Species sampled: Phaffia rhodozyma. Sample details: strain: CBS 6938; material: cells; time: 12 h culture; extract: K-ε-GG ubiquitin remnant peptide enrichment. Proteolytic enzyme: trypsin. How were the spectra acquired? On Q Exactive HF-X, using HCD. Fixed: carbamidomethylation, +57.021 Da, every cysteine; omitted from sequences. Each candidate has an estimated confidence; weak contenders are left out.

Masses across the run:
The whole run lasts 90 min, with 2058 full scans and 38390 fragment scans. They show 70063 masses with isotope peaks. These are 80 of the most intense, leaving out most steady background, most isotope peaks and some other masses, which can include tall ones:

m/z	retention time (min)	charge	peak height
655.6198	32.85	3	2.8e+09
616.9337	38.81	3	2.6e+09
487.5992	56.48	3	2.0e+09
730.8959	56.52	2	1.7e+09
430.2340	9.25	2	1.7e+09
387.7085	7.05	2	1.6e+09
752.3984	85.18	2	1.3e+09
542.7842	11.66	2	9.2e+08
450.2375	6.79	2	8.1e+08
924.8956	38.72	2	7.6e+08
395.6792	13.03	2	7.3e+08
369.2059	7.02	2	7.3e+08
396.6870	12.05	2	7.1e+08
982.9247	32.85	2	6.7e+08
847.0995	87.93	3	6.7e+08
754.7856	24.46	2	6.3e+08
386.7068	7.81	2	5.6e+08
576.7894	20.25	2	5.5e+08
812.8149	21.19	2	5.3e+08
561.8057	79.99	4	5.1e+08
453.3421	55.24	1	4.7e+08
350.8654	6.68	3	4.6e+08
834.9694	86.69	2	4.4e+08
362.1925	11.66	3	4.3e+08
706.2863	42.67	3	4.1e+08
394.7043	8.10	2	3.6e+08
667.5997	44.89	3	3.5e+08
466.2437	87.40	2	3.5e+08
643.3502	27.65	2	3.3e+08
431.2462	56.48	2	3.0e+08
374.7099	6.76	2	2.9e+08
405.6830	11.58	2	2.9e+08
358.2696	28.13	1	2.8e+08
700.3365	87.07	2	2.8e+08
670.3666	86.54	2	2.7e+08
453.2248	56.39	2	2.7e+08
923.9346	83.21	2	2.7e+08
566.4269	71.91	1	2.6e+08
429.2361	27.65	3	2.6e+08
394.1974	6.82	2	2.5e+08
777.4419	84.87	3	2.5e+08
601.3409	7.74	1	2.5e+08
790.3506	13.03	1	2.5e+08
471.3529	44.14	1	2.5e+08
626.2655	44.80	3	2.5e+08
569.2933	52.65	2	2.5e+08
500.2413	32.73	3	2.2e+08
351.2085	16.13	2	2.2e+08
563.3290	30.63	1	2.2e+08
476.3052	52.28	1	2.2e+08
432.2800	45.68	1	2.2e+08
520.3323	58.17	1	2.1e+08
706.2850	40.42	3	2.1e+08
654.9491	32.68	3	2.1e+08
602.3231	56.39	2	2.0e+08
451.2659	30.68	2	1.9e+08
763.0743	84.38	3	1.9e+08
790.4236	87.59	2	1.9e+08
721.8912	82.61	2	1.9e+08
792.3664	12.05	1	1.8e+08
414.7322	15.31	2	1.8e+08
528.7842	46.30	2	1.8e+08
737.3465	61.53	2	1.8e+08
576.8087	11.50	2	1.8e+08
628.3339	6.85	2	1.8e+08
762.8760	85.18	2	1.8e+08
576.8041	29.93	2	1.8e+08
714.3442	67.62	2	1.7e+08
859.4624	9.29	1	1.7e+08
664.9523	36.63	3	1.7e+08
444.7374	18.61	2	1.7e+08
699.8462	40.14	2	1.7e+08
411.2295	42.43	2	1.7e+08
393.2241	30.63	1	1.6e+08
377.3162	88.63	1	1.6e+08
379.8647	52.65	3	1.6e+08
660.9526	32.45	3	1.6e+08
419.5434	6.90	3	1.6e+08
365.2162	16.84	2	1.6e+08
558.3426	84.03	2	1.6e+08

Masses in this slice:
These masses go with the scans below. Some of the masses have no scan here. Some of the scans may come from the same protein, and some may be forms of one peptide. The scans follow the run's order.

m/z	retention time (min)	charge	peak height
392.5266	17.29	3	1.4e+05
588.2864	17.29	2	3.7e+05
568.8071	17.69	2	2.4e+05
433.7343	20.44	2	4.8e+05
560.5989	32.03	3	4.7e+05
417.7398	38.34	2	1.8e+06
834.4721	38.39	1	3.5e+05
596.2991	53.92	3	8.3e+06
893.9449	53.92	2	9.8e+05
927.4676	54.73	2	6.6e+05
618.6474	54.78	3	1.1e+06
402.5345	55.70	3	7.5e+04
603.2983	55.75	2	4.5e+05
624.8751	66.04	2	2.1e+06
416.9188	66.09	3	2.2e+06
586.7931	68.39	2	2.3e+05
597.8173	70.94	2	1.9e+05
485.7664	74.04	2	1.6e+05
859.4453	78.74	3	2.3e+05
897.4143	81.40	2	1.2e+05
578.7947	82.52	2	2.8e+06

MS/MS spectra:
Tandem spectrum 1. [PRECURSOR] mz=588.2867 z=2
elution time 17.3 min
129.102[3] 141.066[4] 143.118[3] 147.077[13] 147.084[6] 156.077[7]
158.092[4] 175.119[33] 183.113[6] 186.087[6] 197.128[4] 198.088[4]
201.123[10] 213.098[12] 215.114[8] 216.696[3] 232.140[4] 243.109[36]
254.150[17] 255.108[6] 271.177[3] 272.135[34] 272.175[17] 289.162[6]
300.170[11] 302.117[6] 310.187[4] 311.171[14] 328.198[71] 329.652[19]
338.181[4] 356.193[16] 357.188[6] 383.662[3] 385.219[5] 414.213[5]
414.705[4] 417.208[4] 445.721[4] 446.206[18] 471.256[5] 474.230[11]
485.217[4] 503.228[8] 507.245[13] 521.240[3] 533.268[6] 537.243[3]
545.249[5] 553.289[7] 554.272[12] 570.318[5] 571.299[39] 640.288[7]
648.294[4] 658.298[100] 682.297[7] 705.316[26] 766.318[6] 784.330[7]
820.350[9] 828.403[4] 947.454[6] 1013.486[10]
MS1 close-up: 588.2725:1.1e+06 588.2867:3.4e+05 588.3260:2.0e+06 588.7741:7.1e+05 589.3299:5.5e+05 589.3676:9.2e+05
Assigned peaks: {"158.092": "y1-NH3", "175.119": "y1", "201.123": "a2", "215.114": "y2-NH3", "232.140": "y2", "471.256": "b3", "474.230": "y8++", "533.268": "y5", "648.294": "y6", "705.316": "y7", "947.454": "y8"}
Ranked matches:
#1 DIK(gg)GDATEGR: 99%
Protein: Bifunctional lycopene cyclase/phytoene synthase (crtYB, Q7Z859, Phaffia rhodozyma)

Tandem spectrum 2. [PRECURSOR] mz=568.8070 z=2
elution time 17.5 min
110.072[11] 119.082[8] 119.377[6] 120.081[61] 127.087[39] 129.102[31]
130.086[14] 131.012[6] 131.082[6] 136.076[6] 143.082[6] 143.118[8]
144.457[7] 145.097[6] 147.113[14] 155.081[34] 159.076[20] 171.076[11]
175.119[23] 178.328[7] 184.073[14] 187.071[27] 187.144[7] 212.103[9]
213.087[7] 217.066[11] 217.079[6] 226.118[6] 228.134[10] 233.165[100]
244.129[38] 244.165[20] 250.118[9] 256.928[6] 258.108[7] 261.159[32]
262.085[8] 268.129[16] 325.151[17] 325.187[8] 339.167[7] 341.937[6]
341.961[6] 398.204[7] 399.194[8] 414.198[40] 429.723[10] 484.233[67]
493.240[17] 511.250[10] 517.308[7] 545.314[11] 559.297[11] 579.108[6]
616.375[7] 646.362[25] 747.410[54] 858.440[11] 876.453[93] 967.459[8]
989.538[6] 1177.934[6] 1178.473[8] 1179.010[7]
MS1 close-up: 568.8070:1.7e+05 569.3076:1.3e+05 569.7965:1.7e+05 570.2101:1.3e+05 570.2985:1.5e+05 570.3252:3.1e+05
Assigned peaks: {"120.081": "immonium F", "175.119": "y1", "233.165": "a2", "261.159": "b2", "429.723": "y6-H2O++", "545.314": "y3", "646.362": "y4", "747.410": "y5", "858.440": "y6-H2O", "876.453": "y6", "989.538": "y7"}
Ranked matches:
#1 FLETTQK(gg)R: 99%
Protein: Related to 2-hydroxy-3-oxopropionate reductase (A0A0F7SP91, Phaffia rhodozyma)

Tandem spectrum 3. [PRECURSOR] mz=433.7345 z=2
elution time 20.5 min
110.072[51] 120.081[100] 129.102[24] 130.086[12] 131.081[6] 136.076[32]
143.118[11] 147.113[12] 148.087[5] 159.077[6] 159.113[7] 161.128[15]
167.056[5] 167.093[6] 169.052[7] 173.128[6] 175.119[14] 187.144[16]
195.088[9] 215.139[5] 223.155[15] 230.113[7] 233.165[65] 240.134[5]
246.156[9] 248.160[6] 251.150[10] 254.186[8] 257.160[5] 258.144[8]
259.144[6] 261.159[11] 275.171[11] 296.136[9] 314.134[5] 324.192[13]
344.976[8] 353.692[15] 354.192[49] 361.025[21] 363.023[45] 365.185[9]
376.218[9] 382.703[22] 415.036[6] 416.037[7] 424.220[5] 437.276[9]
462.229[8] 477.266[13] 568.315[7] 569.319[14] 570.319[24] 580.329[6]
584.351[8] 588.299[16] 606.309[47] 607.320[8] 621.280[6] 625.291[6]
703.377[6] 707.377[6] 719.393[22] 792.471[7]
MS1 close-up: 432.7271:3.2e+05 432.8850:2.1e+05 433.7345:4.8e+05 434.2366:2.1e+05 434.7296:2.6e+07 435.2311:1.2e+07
Compared with scan 2, the neutral mass is about 270.14 Da lighter. The peaks in common include that scan's b2. Shifted by that mass: scan 2's y3 to 275.171 (y2 here), y4 to 376.218 (y3 here), y5 to 477.266 (y4 here), y6 to 606.309 (y5 here), y7 to 719.393 (y6 here).
Assigned peaks: {"120.081": "immonium F", "129.102": "y1-H2O", "130.086": "y1-NH3", "147.113": "y1", "233.165": "a2", "257.160": "y2-H2O", "258.144": "y2-NH3", "261.159": "b2", "275.171": "y2", "376.218": "y3", "477.266": "y4", "588.299": "y5-H2O", "606.309": "y5", "719.393": "y6"}
Ranked matches:
#1 FLETTQK: 99%
Protein: Related to 2-hydroxy-3-oxopropionate reductase (A0A0F7SP91, Phaffia rhodozyma)

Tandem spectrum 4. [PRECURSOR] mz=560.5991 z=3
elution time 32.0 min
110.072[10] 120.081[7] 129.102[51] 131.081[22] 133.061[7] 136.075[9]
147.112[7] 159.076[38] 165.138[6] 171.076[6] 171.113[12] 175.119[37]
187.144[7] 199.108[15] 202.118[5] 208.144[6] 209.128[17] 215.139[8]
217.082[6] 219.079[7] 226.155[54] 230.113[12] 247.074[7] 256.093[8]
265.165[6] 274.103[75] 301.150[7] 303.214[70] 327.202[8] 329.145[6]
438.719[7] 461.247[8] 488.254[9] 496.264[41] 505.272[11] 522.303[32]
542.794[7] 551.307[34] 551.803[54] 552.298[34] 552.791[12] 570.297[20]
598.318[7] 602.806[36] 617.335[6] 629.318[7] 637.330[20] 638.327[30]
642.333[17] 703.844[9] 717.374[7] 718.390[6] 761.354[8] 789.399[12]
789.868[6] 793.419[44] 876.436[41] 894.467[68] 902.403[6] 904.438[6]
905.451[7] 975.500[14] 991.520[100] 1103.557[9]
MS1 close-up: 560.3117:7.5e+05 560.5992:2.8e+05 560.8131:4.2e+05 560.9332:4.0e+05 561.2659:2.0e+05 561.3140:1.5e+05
Assigned peaks: {"110.072": "immonium H", "120.081": "immonium F", "131.081": "a2", "159.076": "b2", "175.119": "y1", "230.113": "ATG internal", "256.093": "b3-H2O", "274.103": "b3", "301.150": "ATGA internal", "303.214": "y2", "438.719": "y7++", "488.254": "y8++", "505.272": "y4", "602.806": "y11++", "629.318": "y12-H2O++", "638.327": "y12++", "642.333": "y5", "703.844": "y13++", "761.354": "y14++", "789.399": "y6", "789.868": "y15++", "876.436": "y7", "975.500": "y8", "1103.557": "y10"}
Ranked matches:
#1 TGDMATGAVSFHSDKR: 99%
Protein: Predicted coiled-coil protein (A0A0F7STQ0, Phaffia rhodozyma)
Probably co-isolated: KPTGVDLYAR/2 at m/z 560.31, with b2 226.155, b3 327.202, y4 522.303, b6 598.318, y5 637.330, y7 793.419, y8 894.467, y9 991.520

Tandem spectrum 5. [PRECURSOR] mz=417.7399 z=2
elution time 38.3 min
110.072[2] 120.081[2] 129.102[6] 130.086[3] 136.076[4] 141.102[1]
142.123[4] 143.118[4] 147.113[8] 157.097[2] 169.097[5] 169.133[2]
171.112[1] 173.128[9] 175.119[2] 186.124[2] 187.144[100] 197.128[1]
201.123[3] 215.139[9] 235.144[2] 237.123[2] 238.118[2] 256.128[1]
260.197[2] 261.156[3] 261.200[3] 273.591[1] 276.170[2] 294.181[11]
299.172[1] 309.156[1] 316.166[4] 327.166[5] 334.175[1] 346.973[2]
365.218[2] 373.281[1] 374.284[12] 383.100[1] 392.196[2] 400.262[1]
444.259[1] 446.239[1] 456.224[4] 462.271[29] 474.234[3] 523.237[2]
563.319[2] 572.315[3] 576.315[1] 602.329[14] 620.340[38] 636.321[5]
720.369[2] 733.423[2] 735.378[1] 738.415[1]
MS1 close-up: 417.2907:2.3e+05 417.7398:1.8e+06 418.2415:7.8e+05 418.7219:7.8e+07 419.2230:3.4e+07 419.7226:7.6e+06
Assigned peaks: {"120.081": "immonium F", "129.102": "y1-H2O", "130.086": "y1-NH3", "141.102": "PA-CO internal", "143.118": "IG-CO internal", "147.113": "y1", "169.097": "PA internal", "171.112": "IG internal", "187.144": "a2", "197.128": "b2-H2O", "215.139": "b2", "238.118": "GTP-H2O internal", "256.128": "GTP internal", "276.170": "y2-H2O", "294.181": "y2", "316.166": "PAF internal", "327.166": "GTPA internal", "365.218": "y3", "444.259": "y4-H2O", "462.271": "y4", "563.319": "y5", "602.329": "y6-H2O", "620.340": "y6", "733.423": "y7"}
Ranked matches:
#1 TIGTPAFK: 99%
Protein: WKF domain-containing protein (A0A0F7SY11, Phaffia rhodozyma)
Probably co-isolated: TVLMMGGK/2 at m/z 418.72, with b2 201.123, y3 261.156, y4 392.196, y5 523.237, y6 636.321

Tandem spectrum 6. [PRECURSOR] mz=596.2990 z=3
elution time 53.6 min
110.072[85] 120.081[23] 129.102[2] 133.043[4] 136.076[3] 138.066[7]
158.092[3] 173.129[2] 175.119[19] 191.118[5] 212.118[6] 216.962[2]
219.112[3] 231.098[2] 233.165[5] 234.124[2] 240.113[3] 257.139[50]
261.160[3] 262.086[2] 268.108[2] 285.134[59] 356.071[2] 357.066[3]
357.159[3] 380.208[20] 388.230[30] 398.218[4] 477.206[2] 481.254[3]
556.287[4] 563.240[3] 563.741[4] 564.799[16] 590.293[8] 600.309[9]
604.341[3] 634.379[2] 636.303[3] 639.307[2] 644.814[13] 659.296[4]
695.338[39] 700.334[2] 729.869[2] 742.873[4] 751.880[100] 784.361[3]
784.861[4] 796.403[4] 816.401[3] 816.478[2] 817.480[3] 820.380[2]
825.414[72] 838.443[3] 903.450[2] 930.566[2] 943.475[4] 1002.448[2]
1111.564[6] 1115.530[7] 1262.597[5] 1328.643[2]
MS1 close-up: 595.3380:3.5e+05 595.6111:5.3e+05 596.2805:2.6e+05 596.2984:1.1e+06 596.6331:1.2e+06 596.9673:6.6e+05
Assigned peaks: {"110.072": "immonium H", "120.081": "immonium F", "133.043": "immonium C(cam)", "158.092": "y1-NH3", "175.119": "y1", "191.118": "AF-CO internal", "219.112": "AF internal", "233.165": "FL-CO internal", "257.139": "a2", "261.160": "FL internal", "262.086": "TC internal", "285.134": "b2", "380.208": "b3-H2O", "388.230": "y4", "398.218": "b3", "481.254": "b4-H2O", "556.287": "y11-NH3++", "564.799": "y11++", "590.293": "precursor-H2O+++", "600.309": "y6", "636.303": "y12-NH3++", "644.814": "y12++", "659.296": "b5", "695.338": "y13++", "700.334": "b12++", "742.873": "y14-H2O++", "751.880": "y14++", "796.403": "y8-NH3", "816.401": "y15-H2O++", "825.414": "y15++", "943.475": "y9-NH3", "1111.564": "y11-NH3"}
Ranked matches:
#1 HFLTCPAFGRPDAAAR: 99%
Protein: Related to 2-hydroxy-3-oxopropionate reductase (A0A0F7SP91, Phaffia rhodozyma)

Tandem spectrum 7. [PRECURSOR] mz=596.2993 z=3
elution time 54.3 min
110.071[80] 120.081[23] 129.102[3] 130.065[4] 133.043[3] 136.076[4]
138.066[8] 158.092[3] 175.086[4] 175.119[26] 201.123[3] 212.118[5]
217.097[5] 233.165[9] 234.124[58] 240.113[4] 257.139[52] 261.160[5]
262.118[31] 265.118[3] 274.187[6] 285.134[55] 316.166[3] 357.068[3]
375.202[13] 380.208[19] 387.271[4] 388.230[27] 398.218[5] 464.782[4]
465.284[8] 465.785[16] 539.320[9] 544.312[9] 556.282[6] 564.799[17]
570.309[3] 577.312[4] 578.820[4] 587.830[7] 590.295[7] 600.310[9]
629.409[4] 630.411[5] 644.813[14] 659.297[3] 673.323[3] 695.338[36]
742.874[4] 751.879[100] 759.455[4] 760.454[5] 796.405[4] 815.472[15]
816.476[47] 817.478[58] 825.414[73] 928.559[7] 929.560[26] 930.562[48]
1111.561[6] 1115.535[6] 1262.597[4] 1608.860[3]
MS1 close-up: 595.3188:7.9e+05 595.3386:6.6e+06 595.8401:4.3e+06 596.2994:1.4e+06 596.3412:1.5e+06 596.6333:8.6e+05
The same precursor as scan 6. Recurring here: scan 6's y1, y4, y6, y11++, y12++, y13++, y14++ and y15++.
Assigned peaks: {"110.071": "immonium H", "120.081": "immonium F", "133.043": "immonium C(cam)", "158.092": "y1-NH3", "175.119": "y1", "233.165": "FL-CO internal", "257.139": "a2", "261.160": "FL internal", "285.134": "b2", "316.166": "PAF internal", "380.208": "b3-H2O", "388.230": "y4", "398.218": "b3", "556.282": "y11-NH3++", "564.799": "y11++", "590.295": "precursor-H2O+++", "600.310": "y6", "644.813": "y12++", "659.297": "b5", "695.338": "y13++", "742.874": "y14-H2O++", "751.879": "y14++", "796.405": "y8-NH3", "825.414": "y15++", "1111.561": "y11-NH3"}
Ranked matches:
#1 HFLTCPAFGRPDAAAR: 99%
Protein: Related to 2-hydroxy-3-oxopropionate reductase (A0A0F7SP91, Phaffia rhodozyma)

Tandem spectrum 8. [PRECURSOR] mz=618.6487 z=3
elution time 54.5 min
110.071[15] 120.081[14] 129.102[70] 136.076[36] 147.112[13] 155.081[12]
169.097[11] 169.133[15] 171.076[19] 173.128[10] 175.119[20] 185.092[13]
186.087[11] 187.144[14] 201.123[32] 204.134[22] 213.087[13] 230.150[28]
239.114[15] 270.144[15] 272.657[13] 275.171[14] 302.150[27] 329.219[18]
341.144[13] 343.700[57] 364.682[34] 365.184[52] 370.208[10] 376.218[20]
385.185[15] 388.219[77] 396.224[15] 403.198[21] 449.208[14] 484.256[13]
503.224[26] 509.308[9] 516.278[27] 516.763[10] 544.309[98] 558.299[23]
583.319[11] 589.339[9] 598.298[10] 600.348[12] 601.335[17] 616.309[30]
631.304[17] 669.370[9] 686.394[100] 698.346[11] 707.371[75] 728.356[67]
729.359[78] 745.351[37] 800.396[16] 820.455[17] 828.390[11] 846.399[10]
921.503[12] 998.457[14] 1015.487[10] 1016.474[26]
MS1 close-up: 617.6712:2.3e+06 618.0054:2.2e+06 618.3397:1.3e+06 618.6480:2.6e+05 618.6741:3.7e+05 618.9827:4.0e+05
Assigned peaks: {"110.071": "immonium H", "129.102": "y1-H2O", "136.076": "immonium Y", "147.112": "y1", "204.134": "y2", "239.114": "b2", "270.144": "PAT internal", "272.657": "y6++", "275.171": "y3", "376.218": "y4", "503.224": "b4", "544.309": "y6", "598.298": "b5-H2O", "616.309": "b5", "707.371": "y7", "745.351": "b6", "820.455": "y8", "828.390": "b7-H2O", "846.399": "b7", "921.503": "y9", "1016.474": "b9-H2O"}
Ranked matches:
#1 HTTYIETSTIYPATAGK: 99%
Protein: Related to 2-hydroxy-3-oxopropionate reductase (A0A0F7SP91, Phaffia rhodozyma)
Probably co-isolated: TKVPGIQLGSAAPDGAPSGK/3 at m/z 617.67, with b2 230.150, b3 329.219, y4 388.219, y6 516.278, y7 631.304, y8 728.356

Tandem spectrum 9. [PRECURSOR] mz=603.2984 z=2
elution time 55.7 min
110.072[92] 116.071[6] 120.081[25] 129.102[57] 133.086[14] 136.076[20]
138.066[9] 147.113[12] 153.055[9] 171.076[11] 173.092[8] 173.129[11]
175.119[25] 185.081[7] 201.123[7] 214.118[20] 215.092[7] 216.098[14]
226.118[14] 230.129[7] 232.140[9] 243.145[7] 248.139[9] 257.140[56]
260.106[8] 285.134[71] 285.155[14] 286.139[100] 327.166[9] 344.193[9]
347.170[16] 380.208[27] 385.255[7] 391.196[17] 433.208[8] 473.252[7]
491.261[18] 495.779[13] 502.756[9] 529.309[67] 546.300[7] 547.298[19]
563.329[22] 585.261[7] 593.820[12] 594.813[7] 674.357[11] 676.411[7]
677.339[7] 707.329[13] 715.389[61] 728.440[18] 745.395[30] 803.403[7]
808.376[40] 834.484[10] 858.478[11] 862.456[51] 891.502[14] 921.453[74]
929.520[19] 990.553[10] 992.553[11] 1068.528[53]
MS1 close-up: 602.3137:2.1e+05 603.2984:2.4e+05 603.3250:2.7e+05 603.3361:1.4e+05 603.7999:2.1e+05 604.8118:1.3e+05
Assigned peaks: {"110.072": "immonium H", "120.081": "immonium F", "175.119": "y1", "232.140": "y2", "257.140": "a2", "285.134": "b2", "380.208": "b3-H2O", "547.298": "y5", "707.329": "y6", "808.376": "y7", "921.453": "y8", "1068.528": "y9"}
Ranked matches:
#1 HFLTCPAFGR: 99%
Protein: Related to 2-hydroxy-3-oxopropionate reductase (A0A0F7SP91, Phaffia rhodozyma)

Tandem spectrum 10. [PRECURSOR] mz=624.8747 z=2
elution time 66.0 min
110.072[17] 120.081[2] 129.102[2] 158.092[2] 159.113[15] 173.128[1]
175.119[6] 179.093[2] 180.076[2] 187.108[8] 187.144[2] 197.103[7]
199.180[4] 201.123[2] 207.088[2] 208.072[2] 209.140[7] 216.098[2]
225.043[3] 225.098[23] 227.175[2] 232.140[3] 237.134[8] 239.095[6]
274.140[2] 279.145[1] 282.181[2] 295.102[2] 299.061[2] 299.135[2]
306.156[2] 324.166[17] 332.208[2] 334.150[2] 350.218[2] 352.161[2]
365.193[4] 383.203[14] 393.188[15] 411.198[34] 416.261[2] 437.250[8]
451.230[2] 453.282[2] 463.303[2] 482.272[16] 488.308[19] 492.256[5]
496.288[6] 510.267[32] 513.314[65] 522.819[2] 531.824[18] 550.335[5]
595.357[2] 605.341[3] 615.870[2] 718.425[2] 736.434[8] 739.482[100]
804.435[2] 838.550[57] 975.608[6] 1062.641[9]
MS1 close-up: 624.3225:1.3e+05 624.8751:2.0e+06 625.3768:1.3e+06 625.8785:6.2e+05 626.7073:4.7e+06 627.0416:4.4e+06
Assigned peaks: {"110.072": "immonium H", "158.092": "y1-NH3", "159.113": "a2", "175.119": "y1", "187.108": "b2", "197.103": "SH-CO internal", "199.180": "LI-CO internal", "207.088": "SH-H2O internal", "209.140": "HV-CO internal", "225.098": "SH internal", "227.175": "LI internal", "232.140": "y2", "237.134": "HV internal", "274.140": "b3", "282.181": "IPA internal", "306.156": "VSH-H2O internal", "324.166": "VSH internal", "350.218": "HVL internal", "383.203": "a4", "393.188": "b4-H2O", "411.198": "b4", "416.261": "y4", "437.250": "SHVL internal", "463.303": "HVLI internal", "482.272": "a5", "488.308": "y9++", "492.256": "b5-H2O", "496.288": "y5-NH3", "510.267": "b5", "513.314": "y5", "522.819": "y10-H2O++", "531.824": "y10++", "605.341": "b6-H2O", "615.870": "precursor-H2O++", "718.425": "b7-H2O", "736.434": "b7", "739.482": "y7", "838.550": "y8", "975.608": "y9", "1062.641": "y10"}
Ranked matches:
#1 SVSHVLIPALGR: 99%
Protein: Related to 2-hydroxy-3-oxopropionate reductase (A0A0F7SP91, Phaffia rhodozyma)

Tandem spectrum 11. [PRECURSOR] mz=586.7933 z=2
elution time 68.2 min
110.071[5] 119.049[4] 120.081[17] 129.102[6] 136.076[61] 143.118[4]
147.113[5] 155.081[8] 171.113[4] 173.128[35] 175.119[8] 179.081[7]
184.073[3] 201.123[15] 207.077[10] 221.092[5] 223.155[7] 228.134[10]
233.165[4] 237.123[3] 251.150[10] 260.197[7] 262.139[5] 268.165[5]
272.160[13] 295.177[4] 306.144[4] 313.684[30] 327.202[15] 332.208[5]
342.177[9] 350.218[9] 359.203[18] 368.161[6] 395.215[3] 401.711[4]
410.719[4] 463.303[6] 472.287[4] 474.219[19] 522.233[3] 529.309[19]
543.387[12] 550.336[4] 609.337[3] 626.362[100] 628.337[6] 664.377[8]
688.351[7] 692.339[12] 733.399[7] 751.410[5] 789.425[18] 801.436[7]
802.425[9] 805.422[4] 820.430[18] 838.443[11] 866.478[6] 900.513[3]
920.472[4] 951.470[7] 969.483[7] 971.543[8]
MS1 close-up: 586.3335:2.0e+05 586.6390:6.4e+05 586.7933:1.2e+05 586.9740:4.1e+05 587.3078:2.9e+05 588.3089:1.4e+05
Assigned peaks: {"120.081": "immonium F", "129.102": "y1-H2O", "136.076": "immonium Y", "147.113": "y1", "221.092": "b2", "368.161": "b3", "522.233": "y5", "628.337": "y7-CH4SO", "692.339": "y7", "805.422": "y8"}
Ranked matches:
#1 YGFIGLGNM(ox)GK: 99%
Protein: Related to 2-hydroxy-3-oxopropionate reductase (A0A0F7SP91, Phaffia rhodozyma)

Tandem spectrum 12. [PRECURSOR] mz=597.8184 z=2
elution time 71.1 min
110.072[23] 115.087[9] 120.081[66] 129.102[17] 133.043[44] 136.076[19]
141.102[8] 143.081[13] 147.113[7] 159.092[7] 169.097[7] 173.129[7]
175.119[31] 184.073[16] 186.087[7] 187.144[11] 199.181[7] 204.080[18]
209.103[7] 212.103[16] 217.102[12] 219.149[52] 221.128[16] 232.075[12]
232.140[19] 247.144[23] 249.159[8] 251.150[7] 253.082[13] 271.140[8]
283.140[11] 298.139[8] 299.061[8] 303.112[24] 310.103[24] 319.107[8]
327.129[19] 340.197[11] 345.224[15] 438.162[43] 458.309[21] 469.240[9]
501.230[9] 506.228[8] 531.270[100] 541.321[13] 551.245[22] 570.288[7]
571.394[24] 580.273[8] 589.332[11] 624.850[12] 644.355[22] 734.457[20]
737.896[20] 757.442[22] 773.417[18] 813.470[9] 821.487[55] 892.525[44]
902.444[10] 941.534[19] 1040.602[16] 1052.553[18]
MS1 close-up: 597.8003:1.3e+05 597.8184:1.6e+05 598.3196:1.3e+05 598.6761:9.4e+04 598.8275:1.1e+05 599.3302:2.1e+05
Assigned peaks: {"115.087": "a2", "133.043": "immonium C(cam)", "136.076": "immonium Y", "143.081": "b2", "175.119": "y1", "232.140": "y2", "303.112": "b3", "319.107": "CAS internal", "345.224": "y3", "458.309": "y4", "571.394": "y5", "734.457": "y6", "821.487": "y7", "892.525": "y8", "1052.553": "y9"}
Ranked matches:
#1 AACASYLLIGR: 99%
Protein: Bifunctional lycopene cyclase/phytoene synthase (crtYB, Q7Z859, Phaffia rhodozyma)

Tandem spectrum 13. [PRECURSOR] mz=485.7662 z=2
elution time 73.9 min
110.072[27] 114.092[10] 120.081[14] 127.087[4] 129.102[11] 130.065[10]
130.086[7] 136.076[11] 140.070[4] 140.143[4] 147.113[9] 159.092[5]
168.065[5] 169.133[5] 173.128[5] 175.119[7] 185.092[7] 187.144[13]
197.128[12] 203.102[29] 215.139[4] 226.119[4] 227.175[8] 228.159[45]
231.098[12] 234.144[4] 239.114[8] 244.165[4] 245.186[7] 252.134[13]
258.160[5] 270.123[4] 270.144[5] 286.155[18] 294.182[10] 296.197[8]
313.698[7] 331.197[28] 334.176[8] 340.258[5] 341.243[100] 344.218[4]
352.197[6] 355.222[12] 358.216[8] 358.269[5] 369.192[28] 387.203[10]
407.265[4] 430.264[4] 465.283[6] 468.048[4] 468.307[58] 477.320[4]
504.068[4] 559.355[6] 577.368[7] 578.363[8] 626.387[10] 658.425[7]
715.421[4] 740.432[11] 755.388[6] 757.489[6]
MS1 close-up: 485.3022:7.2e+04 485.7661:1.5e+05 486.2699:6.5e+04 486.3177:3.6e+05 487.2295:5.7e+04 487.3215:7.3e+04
Assigned peaks: {"120.081": "immonium F", "129.102": "y1-H2O", "130.086": "y1-NH3", "136.076": "immonium Y", "147.113": "y1", "203.102": "a2", "231.098": "b2", "294.182": "y2", "407.265": "y3", "577.368": "y5", "740.432": "y6"}
Ranked matches:
#1 TEYGLIFK: 98%
Protein: Phosphatidylinositol 3-kinase VPS34 (A0A0F7SRL6, Phaffia rhodozyma)
Probably co-isolated: THLLLHLPVVPSK/3 at m/z 485.30, with y2 234.144, b2 239.114, y3 331.197, b3 352.197, y4 430.264, b4 465.283, b5 578.363, y6 626.387, b6 715.421

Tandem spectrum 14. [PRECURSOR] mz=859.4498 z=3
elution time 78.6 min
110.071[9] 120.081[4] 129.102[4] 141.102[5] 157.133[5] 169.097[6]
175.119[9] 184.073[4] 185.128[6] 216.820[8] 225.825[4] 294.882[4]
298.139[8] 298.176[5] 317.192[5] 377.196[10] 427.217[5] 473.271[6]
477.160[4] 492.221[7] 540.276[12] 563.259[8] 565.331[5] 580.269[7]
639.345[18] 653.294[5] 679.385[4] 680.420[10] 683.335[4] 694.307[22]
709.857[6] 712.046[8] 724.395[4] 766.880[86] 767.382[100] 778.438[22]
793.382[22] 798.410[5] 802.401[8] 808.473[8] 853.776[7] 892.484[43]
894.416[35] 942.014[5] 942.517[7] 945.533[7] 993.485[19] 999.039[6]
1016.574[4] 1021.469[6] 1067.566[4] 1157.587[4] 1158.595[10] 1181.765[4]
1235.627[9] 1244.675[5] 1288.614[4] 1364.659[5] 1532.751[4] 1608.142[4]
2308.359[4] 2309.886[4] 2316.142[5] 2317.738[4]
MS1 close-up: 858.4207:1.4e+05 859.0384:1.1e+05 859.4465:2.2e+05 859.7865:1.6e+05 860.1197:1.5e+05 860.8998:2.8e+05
Assigned peaks: {"110.071": "immonium H", "157.133": "a2", "175.119": "y1", "185.128": "b2", "317.192": "y3", "427.217": "PTID internal", "473.271": "y8++", "565.331": "y10++", "580.269": "b5", "679.385": "y12++", "680.420": "y6", "694.307": "b6", "778.438": "y14++", "793.382": "b7", "808.473": "y7", "853.776": "precursor-NH3+++", "892.484": "y16++", "942.014": "y17++", "942.517": "y17++ M+1", "945.533": "y8", "993.485": "a9", "999.039": "y18++", "1016.574": "y9", "1021.469": "b9", "1067.566": "y19++", "1157.587": "b21-NH3++", "1244.675": "y11"}
Ranked matches:
#1 LAEEHNVPMPTIDLAHQHLIAAR: 99%
Protein: Related to 2-hydroxy-3-oxopropionate reductase (A0A0F7SP91, Phaffia rhodozyma)

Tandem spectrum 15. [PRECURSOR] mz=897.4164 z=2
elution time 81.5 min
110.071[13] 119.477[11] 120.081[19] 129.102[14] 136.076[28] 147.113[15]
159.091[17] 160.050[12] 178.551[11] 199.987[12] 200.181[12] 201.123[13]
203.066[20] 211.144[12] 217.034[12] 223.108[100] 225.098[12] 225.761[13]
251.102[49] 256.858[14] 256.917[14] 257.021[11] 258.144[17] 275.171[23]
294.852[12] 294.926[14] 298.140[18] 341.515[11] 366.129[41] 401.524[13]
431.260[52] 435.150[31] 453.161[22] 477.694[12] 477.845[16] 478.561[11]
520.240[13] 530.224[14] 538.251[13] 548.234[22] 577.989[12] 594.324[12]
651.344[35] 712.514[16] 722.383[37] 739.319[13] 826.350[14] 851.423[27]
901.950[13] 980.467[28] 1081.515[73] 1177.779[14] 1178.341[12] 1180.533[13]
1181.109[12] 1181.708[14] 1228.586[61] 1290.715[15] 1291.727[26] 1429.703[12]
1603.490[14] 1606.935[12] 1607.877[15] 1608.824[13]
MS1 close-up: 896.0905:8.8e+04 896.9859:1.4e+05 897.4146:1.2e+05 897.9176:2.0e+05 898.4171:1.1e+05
Assigned peaks: {"120.081": "immonium F", "129.102": "y1-H2O", "136.076": "immonium Y", "147.113": "y1", "201.123": "SL internal", "203.066": "DS internal", "223.108": "a2", "251.102": "b2", "258.144": "y2-NH3", "275.171": "y2", "366.129": "b3", "431.260": "y4", "435.150": "b4-H2O", "453.161": "b4", "548.234": "b5-H2O", "594.324": "y5", "651.344": "y6", "722.383": "y7", "851.423": "y8", "980.467": "y9", "1081.515": "y10", "1228.586": "y11"}
Ranked matches:
#1 SYDSLFTEEAGYGVQK: 99%
Protein: Predicted coiled-coil protein (A0A0F7STQ0, Phaffia rhodozyma)

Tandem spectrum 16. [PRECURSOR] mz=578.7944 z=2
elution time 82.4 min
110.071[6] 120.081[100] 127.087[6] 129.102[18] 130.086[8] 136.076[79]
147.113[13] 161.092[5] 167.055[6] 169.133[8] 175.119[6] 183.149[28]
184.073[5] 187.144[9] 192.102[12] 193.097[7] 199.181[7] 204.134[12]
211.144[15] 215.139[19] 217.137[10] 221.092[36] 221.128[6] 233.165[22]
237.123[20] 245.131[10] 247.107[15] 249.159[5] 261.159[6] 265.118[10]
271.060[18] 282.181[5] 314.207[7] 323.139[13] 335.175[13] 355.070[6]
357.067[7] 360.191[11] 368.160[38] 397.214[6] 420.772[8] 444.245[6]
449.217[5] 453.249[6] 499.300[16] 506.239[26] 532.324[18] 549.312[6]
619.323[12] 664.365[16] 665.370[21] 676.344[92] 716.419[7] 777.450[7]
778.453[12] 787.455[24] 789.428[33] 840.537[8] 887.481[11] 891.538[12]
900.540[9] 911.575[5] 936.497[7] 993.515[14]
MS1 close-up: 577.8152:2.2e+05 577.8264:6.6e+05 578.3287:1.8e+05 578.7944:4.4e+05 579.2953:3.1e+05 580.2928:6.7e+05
Against scan 11, this peptide measures about 16.00 Da lighter. Shared peaks include scan 11's b2, b3 and y1. Moved by the same mass: scan 11's y5 to 506.239, y7 to 676.344, y8 to 789.428.
Assigned peaks: {"120.081": "immonium F", "129.102": "y1-H2O", "130.086": "y1-NH3", "136.076": "immonium Y", "147.113": "y1", "193.097": "a2", "204.134": "y2", "221.092": "b2", "233.165": "FI-CO internal", "261.159": "FI internal", "335.175": "y3", "368.160": "b3", "449.217": "y4", "506.239": "y5", "619.323": "y6", "676.344": "y7", "789.428": "y8", "936.497": "y9", "993.515": "y10"}
Ranked matches:
#1 YGFIGLGNMGK: 99%
Protein: Related to 2-hydroxy-3-oxopropionate reductase (A0A0F7SP91, Phaffia rhodozyma)

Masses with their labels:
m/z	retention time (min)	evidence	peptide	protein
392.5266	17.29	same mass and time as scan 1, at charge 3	DIK(gg)GDATEGR	crtYB
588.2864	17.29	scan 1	DIK(gg)GDATEGR	crtYB
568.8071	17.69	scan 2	FLETTQK(gg)R	Related to 2-hydroxy-3-oxopropionate reductase (A0A0F7SP91)
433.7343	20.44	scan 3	FLETTQK	Related to 2-hydroxy-3-oxopropionate reductase (A0A0F7SP91)
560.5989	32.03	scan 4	TGDMATGAVSFHSDKR	Predicted coiled-coil protein (A0A0F7STQ0)
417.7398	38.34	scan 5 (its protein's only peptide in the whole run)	TIGTPAFK	WKF domain-containing protein (A0A0F7SY11) (rests on one peptide)
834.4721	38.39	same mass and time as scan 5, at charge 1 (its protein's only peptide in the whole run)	TIGTPAFK	WKF domain-containing protein (A0A0F7SY11) (rests on one peptide)
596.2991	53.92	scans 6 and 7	HFLTCPAFGRPDAAAR	Related to 2-hydroxy-3-oxopropionate reductase (A0A0F7SP91)
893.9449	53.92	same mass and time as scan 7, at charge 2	HFLTCPAFGRPDAAAR	Related to 2-hydroxy-3-oxopropionate reductase (A0A0F7SP91)
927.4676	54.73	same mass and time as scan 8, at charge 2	HTTYIETSTIYPATAGK	Related to 2-hydroxy-3-oxopropionate reductase (A0A0F7SP91)
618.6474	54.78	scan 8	HTTYIETSTIYPATAGK	Related to 2-hydroxy-3-oxopropionate reductase (A0A0F7SP91)
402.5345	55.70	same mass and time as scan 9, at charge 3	HFLTCPAFGR	Related to 2-hydroxy-3-oxopropionate reductase (A0A0F7SP91)
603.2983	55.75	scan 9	HFLTCPAFGR	Related to 2-hydroxy-3-oxopropionate reductase (A0A0F7SP91)
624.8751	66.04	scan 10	SVSHVLIPALGR	Related to 2-hydroxy-3-oxopropionate reductase (A0A0F7SP91)
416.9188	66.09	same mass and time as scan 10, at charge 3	SVSHVLIPALGR	Related to 2-hydroxy-3-oxopropionate reductase (A0A0F7SP91)
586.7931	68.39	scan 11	YGFIGLGNM(ox)GK	Related to 2-hydroxy-3-oxopropionate reductase (A0A0F7SP91)
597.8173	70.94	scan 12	AACASYLLIGR	crtYB
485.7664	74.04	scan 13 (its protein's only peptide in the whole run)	TEYGLIFK	Phosphatidylinositol 3-kinase VPS34 (A0A0F7SRL6) (rests on one peptide)
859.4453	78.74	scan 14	LAEEHNVPMPTIDLAHQHLIAAR	Related to 2-hydroxy-3-oxopropionate reductase (A0A0F7SP91)
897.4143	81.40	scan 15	SYDSLFTEEAGYGVQK	Predicted coiled-coil protein (A0A0F7STQ0)
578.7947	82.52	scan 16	YGFIGLGNMGK	Related to 2-hydroxy-3-oxopropionate reductase (A0A0F7SP91)

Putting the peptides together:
- Scans 1 and 12: 2 peptides of Bifunctional lycopene cyclase/phytoene synthase (crtYB, Q7Z859, Phaffia rhodozyma). These scans cover residues 528-537 and 627-637 of its 673 residues.
- Scans 2, 3, 6, 7, 8, 9, 10, 11, 14 and 16: 8 peptides of Related to 2-hydroxy-3-oxopropionate reductase (A0A0F7SP91, Phaffia rhodozyma). These scans cover residues 45-55, 86-93, 145-161, 173-188, 204-215 and 308-330 of its 366 residues.
- Scans 4 and 15: 2 peptides of Predicted coiled-coil protein (A0A0F7STQ0, Phaffia rhodozyma). These scans cover residues 103-118 and 187-202 of its 220 residues.